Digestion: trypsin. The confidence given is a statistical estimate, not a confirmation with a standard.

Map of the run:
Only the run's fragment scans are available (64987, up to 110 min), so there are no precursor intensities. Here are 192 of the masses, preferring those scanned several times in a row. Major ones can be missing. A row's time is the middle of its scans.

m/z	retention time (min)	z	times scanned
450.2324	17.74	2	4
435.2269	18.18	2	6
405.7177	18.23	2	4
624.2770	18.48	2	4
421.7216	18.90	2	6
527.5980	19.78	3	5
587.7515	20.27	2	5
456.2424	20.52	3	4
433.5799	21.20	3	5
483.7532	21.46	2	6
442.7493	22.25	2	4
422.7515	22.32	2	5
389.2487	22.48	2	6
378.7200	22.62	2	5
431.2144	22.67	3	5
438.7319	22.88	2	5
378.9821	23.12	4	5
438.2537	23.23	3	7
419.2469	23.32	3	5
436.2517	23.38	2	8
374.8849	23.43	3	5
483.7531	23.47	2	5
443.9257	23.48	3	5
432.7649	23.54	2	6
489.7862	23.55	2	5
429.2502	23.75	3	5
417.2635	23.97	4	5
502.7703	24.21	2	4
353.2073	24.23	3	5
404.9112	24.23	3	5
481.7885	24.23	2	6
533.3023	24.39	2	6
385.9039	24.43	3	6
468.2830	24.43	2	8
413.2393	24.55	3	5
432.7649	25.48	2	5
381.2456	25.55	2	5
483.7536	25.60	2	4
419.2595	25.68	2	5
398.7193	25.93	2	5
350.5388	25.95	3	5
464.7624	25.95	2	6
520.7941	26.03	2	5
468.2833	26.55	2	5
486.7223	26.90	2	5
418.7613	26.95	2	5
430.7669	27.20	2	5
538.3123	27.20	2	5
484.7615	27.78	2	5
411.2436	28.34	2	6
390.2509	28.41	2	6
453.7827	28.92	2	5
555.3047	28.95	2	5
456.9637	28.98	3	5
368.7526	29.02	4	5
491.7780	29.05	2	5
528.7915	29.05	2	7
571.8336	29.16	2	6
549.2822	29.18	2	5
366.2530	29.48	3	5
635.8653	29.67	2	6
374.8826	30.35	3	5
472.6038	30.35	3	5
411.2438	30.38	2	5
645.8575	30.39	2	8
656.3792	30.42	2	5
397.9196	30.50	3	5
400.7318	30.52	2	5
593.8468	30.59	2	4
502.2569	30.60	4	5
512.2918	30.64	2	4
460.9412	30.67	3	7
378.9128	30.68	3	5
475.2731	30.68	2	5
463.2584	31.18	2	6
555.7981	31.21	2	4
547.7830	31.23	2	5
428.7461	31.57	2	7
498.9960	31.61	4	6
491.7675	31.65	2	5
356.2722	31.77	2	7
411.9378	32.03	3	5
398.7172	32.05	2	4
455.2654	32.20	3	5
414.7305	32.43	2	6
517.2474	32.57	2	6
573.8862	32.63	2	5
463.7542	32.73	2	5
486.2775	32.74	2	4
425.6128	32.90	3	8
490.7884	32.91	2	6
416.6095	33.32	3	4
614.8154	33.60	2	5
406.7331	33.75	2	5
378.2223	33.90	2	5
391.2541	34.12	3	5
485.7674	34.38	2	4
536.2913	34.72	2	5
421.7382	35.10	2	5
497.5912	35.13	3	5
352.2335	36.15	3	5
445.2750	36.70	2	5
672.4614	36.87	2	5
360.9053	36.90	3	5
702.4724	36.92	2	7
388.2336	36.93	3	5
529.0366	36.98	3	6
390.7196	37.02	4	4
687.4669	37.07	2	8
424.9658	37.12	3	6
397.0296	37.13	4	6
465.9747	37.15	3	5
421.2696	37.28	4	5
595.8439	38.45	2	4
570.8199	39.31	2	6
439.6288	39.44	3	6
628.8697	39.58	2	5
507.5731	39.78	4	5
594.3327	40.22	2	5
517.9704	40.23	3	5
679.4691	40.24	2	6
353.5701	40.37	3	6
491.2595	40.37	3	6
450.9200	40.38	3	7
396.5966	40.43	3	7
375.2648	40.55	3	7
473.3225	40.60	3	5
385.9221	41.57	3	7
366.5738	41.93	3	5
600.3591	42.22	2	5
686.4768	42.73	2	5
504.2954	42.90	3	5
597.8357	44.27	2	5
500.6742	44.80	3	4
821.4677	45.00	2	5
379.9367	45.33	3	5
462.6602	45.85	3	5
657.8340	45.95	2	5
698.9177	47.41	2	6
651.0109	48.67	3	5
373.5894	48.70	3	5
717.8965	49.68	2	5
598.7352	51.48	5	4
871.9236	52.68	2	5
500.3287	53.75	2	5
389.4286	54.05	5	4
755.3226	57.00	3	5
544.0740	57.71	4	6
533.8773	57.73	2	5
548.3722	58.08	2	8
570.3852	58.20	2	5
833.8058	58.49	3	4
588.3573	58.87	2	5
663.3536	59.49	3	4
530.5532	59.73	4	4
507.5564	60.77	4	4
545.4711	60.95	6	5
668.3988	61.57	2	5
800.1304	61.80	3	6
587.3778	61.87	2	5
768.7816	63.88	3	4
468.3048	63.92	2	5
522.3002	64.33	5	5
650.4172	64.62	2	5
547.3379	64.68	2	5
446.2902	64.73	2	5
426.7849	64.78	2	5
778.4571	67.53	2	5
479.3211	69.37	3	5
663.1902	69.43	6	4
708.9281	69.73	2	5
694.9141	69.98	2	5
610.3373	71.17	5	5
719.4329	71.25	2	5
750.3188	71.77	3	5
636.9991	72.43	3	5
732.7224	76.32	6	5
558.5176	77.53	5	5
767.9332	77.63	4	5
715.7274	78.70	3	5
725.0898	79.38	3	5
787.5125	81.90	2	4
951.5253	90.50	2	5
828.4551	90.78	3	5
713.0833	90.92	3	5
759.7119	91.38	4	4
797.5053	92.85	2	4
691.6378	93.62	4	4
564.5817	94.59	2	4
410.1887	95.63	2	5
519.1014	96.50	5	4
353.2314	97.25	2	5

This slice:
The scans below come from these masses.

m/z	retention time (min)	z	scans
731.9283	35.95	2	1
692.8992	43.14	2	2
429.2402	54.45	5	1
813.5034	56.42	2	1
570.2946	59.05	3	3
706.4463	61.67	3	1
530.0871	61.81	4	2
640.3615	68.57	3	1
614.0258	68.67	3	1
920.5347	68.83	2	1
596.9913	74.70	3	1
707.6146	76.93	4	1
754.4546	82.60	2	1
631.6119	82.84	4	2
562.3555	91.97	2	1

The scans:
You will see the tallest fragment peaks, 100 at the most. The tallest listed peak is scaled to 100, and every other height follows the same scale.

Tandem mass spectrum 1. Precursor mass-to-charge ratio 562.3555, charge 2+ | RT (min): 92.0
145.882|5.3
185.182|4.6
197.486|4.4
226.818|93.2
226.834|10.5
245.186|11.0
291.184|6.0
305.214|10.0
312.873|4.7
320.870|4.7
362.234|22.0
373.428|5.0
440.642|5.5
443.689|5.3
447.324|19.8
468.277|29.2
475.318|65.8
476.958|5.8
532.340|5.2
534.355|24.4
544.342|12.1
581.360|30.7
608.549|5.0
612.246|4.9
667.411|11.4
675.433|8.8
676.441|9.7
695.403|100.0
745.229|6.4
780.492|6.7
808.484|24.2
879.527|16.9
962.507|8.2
Best hit: [TMTpro]-YINLALL (prob. 0.95)
Interpreted peaks:
ion	m/z
y2+	245.186
b1+	468.277
b2+	581.360
b3+	695.403
b4+	808.484
b5+	879.527
a3+	667.411
a4+	780.492
whole tag	305.214

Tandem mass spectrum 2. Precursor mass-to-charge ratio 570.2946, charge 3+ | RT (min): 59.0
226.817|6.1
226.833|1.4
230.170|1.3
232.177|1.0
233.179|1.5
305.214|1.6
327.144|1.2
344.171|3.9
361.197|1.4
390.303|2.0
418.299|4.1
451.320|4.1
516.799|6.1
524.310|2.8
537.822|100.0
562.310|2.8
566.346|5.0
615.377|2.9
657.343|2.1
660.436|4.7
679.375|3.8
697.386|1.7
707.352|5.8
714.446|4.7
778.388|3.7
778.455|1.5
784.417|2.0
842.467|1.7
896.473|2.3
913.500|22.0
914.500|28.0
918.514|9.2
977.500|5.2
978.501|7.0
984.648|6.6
Best hit: [TMTpro]-SDAEAFSMDK[TMTpro] (prob. 0.90)
Interpreted peaks:
ion	m/z
y1+	451.320
y2+	566.346
y3+	697.386
y4+	784.417
b4+	707.352
b5+	778.388
y3-H2O+	679.375
whole tag	305.214

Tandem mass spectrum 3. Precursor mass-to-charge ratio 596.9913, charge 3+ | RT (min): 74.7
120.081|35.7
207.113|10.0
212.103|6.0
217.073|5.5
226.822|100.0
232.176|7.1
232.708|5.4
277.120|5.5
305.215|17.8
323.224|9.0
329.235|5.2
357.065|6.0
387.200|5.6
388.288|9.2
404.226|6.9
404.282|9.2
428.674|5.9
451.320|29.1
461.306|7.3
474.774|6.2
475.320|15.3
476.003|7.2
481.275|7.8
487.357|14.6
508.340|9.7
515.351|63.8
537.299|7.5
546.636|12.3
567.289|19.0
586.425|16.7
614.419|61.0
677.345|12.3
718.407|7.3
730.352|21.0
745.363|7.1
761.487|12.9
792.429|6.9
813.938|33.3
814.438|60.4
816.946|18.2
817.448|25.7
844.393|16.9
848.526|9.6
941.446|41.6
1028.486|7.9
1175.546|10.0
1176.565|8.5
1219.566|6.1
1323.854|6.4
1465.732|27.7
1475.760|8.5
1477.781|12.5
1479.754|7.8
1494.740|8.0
Best hit: [TMTpro]-PLVFSPNYYQTR (prob. 0.99)
Interpreted peaks:
ion	m/z
y3+	404.226
y4+	567.289
y5+	730.352
y6+	844.393
y7+	941.446
y8+	1028.486
y9+	1175.546
b2+	515.351
b3+	614.419
b4+	761.487
b5+	848.526
y3-NH3+	387.200
a2+	487.357
a3+	586.425
imm(F)	120.081
whole tag	305.215

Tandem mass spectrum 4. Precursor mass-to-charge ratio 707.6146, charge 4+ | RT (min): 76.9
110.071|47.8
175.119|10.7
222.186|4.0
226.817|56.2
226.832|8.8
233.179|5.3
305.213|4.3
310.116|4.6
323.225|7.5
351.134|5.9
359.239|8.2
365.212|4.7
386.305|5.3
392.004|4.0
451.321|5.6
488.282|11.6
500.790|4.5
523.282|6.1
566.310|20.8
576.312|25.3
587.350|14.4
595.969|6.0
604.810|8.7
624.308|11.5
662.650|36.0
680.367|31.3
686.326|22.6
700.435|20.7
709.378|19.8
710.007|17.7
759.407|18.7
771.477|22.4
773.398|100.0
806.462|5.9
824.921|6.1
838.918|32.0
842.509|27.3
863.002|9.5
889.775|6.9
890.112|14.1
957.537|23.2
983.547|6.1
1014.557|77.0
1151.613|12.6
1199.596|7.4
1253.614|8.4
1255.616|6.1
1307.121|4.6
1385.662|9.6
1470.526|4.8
Best hit: [TMTpro]-ERAPELMIDGEMHGDAALVEAIR (prob. 0.99)
Interpreted peaks:
ion	m/z
y1+	175.119
y3+	359.239
y4+	488.282
y5+	587.350
y6+	700.435
y7+	771.477
y8+	842.509
y9+	957.537
y10+	1014.557
y11+	1151.613
y11++	576.312
b6++	500.790
b7++	566.310
b9++	680.367
b11++	773.398
b12++	838.918
b14+++	624.308
b15+++	662.650
b16+++	686.326
b17+++	710.007
b6-NH3+	983.547
int HGD	310.116
imm(H)	110.071
whole tag	305.213

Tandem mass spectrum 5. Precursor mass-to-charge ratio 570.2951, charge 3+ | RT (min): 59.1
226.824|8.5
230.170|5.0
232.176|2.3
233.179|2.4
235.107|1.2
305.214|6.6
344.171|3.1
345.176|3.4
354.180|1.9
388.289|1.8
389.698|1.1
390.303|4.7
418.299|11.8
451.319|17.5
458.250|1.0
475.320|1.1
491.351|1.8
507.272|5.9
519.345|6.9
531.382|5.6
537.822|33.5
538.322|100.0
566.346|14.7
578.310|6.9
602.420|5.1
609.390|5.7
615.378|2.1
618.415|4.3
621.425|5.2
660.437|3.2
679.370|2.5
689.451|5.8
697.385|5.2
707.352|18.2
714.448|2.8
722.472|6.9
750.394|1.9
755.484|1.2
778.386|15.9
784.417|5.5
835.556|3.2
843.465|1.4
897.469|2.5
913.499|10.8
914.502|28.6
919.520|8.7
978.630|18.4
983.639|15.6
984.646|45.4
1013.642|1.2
Same precursor as scan 2 and at about the same time. Shared peaks include scan 2's b4+, b5+, y1+, y2+, y3+ and y4+.
Best hit: [TMTpro]-SDAEAFSMDK[TMTpro] (prob. 0.99)
Interpreted peaks:
ion	m/z
y1+	451.319
y2+	566.346
y3+	697.385
y4+	784.417
b2+	507.272
b3+	578.310
b4+	707.352
b5+	778.386
y3-H2O+	679.370
a5+	750.394
whole tag	305.214

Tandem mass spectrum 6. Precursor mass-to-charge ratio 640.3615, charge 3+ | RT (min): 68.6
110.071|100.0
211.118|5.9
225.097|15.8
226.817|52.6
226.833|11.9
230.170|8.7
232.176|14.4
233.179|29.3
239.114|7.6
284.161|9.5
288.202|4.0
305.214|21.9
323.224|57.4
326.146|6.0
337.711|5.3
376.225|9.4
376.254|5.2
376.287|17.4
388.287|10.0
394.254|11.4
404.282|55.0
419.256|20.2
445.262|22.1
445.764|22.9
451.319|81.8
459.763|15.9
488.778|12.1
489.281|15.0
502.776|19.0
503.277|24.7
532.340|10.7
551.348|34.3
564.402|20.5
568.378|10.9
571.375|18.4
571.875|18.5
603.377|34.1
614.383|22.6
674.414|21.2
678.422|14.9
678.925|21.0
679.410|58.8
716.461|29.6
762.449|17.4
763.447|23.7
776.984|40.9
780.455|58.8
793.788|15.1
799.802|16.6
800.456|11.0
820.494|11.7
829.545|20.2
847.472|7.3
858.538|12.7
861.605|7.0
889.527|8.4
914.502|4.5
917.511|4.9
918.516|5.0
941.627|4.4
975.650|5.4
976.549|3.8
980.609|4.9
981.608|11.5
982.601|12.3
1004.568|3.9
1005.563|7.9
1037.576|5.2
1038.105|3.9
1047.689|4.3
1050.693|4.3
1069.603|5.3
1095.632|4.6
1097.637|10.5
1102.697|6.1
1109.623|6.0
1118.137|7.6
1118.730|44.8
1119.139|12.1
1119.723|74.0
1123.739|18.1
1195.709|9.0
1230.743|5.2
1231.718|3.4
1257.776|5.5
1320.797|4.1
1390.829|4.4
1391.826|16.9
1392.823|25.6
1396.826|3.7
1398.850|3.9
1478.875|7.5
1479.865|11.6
Best hit: [TMTpro]-ALNALAM[Oxidation]YHYK[TMTpro] (prob. 0.99)
Interpreted peaks:
ion	m/z
y1+	451.319
y2+	614.383
y3++	376.225
y4+	914.502
b1+	376.254
b3+	603.377
b4+	674.414
b6+	858.538
b7+	1005.563
imm(H)	110.071
whole tag	305.214

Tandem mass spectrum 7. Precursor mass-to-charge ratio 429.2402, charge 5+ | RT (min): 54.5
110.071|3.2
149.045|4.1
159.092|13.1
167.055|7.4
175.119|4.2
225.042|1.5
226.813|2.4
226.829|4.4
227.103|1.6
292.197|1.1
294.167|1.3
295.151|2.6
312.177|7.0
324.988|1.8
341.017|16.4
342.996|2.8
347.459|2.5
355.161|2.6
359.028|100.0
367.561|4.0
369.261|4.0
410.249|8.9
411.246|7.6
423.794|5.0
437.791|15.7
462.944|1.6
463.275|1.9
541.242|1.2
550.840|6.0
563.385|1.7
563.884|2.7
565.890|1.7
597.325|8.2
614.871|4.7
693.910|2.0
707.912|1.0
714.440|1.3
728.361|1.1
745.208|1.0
Best hit: [TMTpro]-K[TMTpro]HPEQWMWVHR (prob. 0.99)
Interpreted peaks:
ion	m/z
y1+	175.119
y2+	312.177
y3+	411.246
y4+	597.325
y5+	728.361
b1++	369.261
b2++	437.791
b2+++	292.197
b4++	550.840
b4+++	367.561
b5++	614.871
b5+++	410.249
b6++	707.912
y2-H2O+	294.167
y2-NH3+	295.151
int PEQ	355.161
int PEQW	541.242
imm(H)	110.071
imm(W)	159.092

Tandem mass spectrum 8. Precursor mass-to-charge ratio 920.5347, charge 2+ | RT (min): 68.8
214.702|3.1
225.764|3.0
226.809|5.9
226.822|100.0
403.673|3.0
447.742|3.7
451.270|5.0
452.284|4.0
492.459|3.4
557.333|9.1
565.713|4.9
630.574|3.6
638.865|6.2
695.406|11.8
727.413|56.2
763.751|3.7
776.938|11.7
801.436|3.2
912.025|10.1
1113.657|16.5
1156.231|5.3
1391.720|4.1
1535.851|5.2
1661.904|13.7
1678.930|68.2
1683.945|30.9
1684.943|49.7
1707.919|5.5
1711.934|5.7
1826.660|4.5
Best hit: [TMTpro]-FK[TMTpro]NDYLYLR (prob. 0.95)
Interpreted peaks:
ion	m/z
y3+	451.270
y5+	727.413
b1+	452.284
b4+	1113.657
b4++	557.333
b5++	638.865
b6++	695.406
b7++	776.938
b7-NH3+	1535.851
p-NH3++	912.025

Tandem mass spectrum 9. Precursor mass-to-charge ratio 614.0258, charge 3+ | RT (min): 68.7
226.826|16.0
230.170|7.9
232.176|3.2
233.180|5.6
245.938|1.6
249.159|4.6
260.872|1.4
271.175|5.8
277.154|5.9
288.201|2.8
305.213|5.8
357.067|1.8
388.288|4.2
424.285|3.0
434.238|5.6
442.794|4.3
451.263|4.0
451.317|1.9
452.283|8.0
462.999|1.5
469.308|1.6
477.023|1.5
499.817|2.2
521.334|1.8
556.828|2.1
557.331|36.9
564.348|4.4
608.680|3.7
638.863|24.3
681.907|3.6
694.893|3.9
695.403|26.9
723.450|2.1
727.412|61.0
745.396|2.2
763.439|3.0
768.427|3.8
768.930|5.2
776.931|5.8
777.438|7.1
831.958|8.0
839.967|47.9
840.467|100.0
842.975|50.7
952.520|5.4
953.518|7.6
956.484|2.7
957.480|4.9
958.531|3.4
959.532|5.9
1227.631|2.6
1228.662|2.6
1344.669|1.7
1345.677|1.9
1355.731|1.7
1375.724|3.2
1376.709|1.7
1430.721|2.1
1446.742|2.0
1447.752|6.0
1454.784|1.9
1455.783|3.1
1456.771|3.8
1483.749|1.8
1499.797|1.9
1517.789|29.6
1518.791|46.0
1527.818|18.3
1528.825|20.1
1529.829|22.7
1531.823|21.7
Same neutral mass as scan 8, at another charge and at about the same time. Recurring here: that scan's b1+, b4++, b5++, b6++, b7++, y3+ and y5+.
Best hit: [TMTpro]-FK[TMTpro]NDYLYLR (prob. 0.99)
Interpreted peaks:
ion	m/z
y2+	288.201
y3+	451.263
y4+	564.348
y5+	727.412
y7+	956.484
y8++	694.893
b1+	452.283
b2++	442.794
b3++	499.817
b4++	557.331
b5++	638.863
b6++	695.403
b7++	776.931
y2-NH3+	271.175
y3-NH3+	434.238
b7-NH3++	768.427
a1+	424.285
whole tag	305.213
b7-NH3++ isotope	768.930
b7++ isotope	777.438

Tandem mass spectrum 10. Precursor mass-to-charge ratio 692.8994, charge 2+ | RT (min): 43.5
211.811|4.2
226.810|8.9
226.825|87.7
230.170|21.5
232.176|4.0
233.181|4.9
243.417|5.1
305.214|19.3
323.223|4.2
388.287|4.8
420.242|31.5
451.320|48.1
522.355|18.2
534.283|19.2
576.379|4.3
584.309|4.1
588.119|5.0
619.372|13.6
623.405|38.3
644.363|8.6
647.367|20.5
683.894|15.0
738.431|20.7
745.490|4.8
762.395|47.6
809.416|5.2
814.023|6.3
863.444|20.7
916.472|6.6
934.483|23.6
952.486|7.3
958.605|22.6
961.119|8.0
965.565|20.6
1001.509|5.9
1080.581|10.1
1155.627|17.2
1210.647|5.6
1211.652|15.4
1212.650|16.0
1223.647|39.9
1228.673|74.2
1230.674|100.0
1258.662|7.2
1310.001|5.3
Best hit: [TMTpro]-DNLDTAK[TMTpro] (prob. 0.99)
Interpreted peaks:
ion	m/z
y1+	451.320
y2+	522.355
y3+	623.405
y4+	738.431
y6+	965.565
b1+	420.242
b2+	534.283
b3+	647.367
b4+	762.395
b5+	863.444
b6+	934.483
b6-H2O+	916.472
a3+	619.372
p-H2O++	683.894
whole tag	305.214

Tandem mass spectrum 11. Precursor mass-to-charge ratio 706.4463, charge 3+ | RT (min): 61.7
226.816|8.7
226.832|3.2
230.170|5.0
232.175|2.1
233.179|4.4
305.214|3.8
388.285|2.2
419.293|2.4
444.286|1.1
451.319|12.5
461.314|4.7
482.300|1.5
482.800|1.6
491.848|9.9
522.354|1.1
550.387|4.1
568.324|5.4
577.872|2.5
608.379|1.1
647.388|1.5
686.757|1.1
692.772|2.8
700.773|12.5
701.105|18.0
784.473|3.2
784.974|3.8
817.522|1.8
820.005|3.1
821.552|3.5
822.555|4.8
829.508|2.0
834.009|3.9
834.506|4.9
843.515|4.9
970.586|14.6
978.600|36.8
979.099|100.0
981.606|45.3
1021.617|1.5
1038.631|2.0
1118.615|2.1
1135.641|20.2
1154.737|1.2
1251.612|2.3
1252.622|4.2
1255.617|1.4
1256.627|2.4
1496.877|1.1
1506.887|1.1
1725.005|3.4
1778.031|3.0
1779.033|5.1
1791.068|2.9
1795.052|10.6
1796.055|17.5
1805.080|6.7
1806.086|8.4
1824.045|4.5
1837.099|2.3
Best hit: [TMTpro]-RFLLEGDK[TMTpro]VK[TMTpro] (prob. 0.99)
Interpreted peaks:
ion	m/z
y1+	451.319
y2+	550.387
y3++	491.848
y5+	1154.737
y5++	577.872
b1+	461.314
b2+	608.379
b5++	482.300
b7+	1135.641
b7++	568.324
b8++	784.473
b9++	834.009
y9-H2O++	820.005
b4-NH3+	817.522
b7-NH3+	1118.615
p-NH3+++	700.773
whole tag	305.214
b5++ isotope	482.800
p-NH3+++ isotope	701.105
b8++ isotope	784.974
b9++ isotope	834.506

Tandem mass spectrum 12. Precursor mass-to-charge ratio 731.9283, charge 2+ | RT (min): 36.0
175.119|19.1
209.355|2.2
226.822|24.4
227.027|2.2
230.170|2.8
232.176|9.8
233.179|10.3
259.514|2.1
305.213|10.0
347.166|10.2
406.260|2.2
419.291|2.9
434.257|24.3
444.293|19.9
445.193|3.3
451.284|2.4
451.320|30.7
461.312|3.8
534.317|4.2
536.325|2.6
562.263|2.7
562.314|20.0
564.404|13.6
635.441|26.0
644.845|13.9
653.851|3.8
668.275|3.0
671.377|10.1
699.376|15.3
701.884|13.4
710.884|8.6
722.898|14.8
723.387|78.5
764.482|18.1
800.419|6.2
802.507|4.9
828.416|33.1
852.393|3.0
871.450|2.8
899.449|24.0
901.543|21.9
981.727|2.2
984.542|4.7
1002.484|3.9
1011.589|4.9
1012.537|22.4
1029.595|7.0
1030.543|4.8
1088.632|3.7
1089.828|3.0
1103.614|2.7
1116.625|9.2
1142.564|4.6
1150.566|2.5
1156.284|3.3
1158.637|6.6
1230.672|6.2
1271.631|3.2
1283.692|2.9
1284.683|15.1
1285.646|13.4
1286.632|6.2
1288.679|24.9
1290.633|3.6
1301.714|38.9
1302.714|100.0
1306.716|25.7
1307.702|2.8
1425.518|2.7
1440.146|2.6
Best hit: [TMTpro]-EQHEALK[TMTpro] (prob. 0.99)
Interpreted peaks:
ion	m/z
y1+	451.320
y2+	564.404
y3+	635.441
y4+	764.482
y5+	901.543
y6+	1029.595
b1+	434.257
b2+	562.314
b3+	699.376
b4+	828.416
b5+	899.449
b6+	1012.537
y6-H2O+	1011.589
a1+	406.260
a2+	534.317
a3+	671.377
a4+	800.419
a6+	984.542
whole tag	305.213

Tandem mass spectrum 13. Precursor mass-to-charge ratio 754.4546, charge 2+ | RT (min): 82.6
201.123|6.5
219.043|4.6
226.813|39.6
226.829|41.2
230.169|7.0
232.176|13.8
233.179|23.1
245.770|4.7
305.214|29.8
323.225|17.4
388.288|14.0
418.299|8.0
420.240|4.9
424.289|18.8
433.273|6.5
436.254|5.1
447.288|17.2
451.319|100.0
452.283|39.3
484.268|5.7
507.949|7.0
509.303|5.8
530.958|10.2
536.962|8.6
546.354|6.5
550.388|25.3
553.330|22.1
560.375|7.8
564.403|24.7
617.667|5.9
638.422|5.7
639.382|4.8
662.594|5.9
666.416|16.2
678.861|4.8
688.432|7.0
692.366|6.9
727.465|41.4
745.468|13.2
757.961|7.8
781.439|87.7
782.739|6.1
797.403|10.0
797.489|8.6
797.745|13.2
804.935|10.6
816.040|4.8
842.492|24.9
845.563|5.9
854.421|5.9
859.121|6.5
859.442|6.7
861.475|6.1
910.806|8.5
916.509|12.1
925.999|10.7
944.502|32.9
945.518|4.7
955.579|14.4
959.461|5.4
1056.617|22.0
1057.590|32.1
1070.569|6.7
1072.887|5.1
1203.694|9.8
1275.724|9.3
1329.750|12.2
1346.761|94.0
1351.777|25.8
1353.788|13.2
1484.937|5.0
Best hit: [TMTpro]-FTLDYLK[TMTpro] (prob. 0.99)
Interpreted peaks:
ion	m/z
y1+	451.319
y2+	564.403
y3+	727.465
y4+	842.492
y5+	955.579
y6+	1056.617
b1+	452.283
b2+	553.330
b3+	666.416
b4+	781.439
b5+	944.502
b6+	1057.590
a1+	424.289
a3+	638.422
a5+	916.509
whole tag	305.214

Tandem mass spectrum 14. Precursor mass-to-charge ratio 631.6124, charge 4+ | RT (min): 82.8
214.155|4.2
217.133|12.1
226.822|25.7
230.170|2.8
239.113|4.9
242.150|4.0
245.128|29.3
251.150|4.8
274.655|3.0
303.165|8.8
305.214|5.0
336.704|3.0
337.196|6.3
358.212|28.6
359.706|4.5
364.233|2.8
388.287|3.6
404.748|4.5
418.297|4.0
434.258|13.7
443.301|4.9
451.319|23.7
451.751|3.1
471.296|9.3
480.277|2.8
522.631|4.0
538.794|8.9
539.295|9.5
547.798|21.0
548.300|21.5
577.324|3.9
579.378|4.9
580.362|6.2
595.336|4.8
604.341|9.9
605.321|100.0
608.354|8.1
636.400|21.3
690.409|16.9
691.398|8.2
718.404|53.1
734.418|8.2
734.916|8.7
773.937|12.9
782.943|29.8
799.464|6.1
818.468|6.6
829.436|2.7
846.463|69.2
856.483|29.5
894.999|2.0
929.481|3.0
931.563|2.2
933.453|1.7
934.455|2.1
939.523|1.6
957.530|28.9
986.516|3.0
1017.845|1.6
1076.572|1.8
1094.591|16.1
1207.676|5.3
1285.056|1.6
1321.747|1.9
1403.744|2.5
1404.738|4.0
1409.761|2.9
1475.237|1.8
Best hit: [TMTpro]-ENGLQIPFIIHTGYGQK[TMTpro] (prob. 0.99)
Interpreted peaks:
ion	m/z
y1+	451.319
y2+	579.378
y3+	636.400
y4+	799.464
y5+	856.483
y6+	957.530
y7+	1094.591
y7++	547.798
y8+	1207.676
y8++	604.341
y10++	734.418
y11++	782.943
b1+	434.258
b2+	548.300
b3+	605.321
b4+	718.404
b5+	846.463
y6-H2O+	939.523
y7-H2O+	1076.572
y7-H2O++	538.794
y8-H2O++	595.336
y11-H2O++	773.937
y13-NH3++	894.999
b5-NH3+	829.436
a3+	577.324
a4+	690.409
a5+	818.468
int LQ-CO	214.155
int PF-CO	217.133
int HT	239.113
int LQ	242.150
int PF	245.128
int IH	251.150
int IPF	358.212
int IIH	364.233
int IPFI	471.296
int PFIIH	608.354
whole tag	305.214
y7-H2O++ isotope	539.295
y10++ isotope	734.916

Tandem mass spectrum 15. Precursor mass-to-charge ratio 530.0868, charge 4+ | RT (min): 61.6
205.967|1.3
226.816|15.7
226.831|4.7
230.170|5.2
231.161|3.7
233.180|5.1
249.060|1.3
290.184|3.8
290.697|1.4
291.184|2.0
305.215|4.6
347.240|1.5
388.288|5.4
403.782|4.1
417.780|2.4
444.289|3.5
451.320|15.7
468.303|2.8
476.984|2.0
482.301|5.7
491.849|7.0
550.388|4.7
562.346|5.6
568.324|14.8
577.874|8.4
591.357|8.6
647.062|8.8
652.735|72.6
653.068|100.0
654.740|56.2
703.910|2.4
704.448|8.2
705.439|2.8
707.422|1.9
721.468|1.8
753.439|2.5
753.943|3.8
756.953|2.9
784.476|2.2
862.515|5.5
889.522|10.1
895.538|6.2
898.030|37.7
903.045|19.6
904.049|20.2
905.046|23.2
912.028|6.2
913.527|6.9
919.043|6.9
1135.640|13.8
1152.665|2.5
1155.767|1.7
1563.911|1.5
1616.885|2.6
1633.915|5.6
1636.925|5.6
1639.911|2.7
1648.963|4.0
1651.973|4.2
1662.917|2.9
The same neutral mass as scan 11, in a different charge state and at about the same time. Shared peaks include that scan's b5++, b7+, b7++, b8++, y1+, y2+, y3++ and y5++.
Best hit: [TMTpro]-RFLLEGDK[TMTpro]VK[TMTpro] (prob. 0.99)
Interpreted peaks:
ion	m/z
y1+	451.320
y2+	550.388
y3++	491.849
y5++	577.874
b1++	231.161
b3+	721.468
b4++	417.780
b5++	482.301
b7+	1135.640
b7++	568.324
b8++	784.476
b2-NH3+	591.357
b3-NH3+	704.448
whole tag	305.215

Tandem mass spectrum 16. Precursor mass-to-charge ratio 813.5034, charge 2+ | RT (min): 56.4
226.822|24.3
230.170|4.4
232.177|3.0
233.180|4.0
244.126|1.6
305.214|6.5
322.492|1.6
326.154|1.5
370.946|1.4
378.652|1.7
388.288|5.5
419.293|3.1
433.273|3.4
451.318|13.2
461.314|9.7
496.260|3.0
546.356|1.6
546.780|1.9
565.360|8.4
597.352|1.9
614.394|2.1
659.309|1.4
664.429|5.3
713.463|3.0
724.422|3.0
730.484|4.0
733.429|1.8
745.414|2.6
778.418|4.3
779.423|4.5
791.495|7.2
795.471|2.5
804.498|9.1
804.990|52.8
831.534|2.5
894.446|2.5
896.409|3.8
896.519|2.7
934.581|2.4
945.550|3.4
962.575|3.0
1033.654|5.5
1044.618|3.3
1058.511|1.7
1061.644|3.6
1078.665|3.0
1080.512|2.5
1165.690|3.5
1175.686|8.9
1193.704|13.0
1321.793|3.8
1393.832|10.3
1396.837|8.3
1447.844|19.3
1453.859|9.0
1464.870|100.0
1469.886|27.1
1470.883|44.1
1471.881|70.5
Best hit: [TMTpro]-RGLVTMVNK[TMTpro] (prob. 0.99)
Interpreted peaks:
ion	m/z
y1+	451.318
y2+	565.360
y3+	664.429
y4+	795.471
y5+	896.519
y8+	1165.690
b1+	461.314
b4+	730.484
b5+	831.534
b6+	962.575
b7+	1061.644
b8+	1175.686
b3-NH3+	614.394
b4-NH3+	713.463
b6-NH3+	945.550
b7-NH3+	1044.618
a6+	934.581
a7+	1033.654
p-H2O++	804.498
p-NH3++	804.990
whole tag	305.214

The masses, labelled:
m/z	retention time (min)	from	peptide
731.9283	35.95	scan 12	[TMTpro]-EQHEALK[TMTpro]
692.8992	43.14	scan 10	[TMTpro]-DNLDTAK[TMTpro]
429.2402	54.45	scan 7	[TMTpro]-K[TMTpro]HPEQWMWVHR
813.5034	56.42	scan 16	[TMTpro]-RGLVTMVNK[TMTpro]
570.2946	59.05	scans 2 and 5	[TMTpro]-SDAEAFSMDK[TMTpro]
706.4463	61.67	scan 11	[TMTpro]-RFLLEGDK[TMTpro]VK[TMTpro]
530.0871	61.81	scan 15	[TMTpro]-RFLLEGDK[TMTpro]VK[TMTpro]
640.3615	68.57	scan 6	[TMTpro]-ALNALAM[Oxidation]YHYK[TMTpro]
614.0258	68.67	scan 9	[TMTpro]-FK[TMTpro]NDYLYLR
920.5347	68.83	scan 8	[TMTpro]-FK[TMTpro]NDYLYLR
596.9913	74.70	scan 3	[TMTpro]-PLVFSPNYYQTR
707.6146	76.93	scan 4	[TMTpro]-ERAPELMIDGEMHGDAALVEAIR
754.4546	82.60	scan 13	[TMTpro]-FTLDYLK[TMTpro]
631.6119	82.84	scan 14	[TMTpro]-ENGLQIPFIIHTGYGQK[TMTpro]
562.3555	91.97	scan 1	[TMTpro]-YINLALL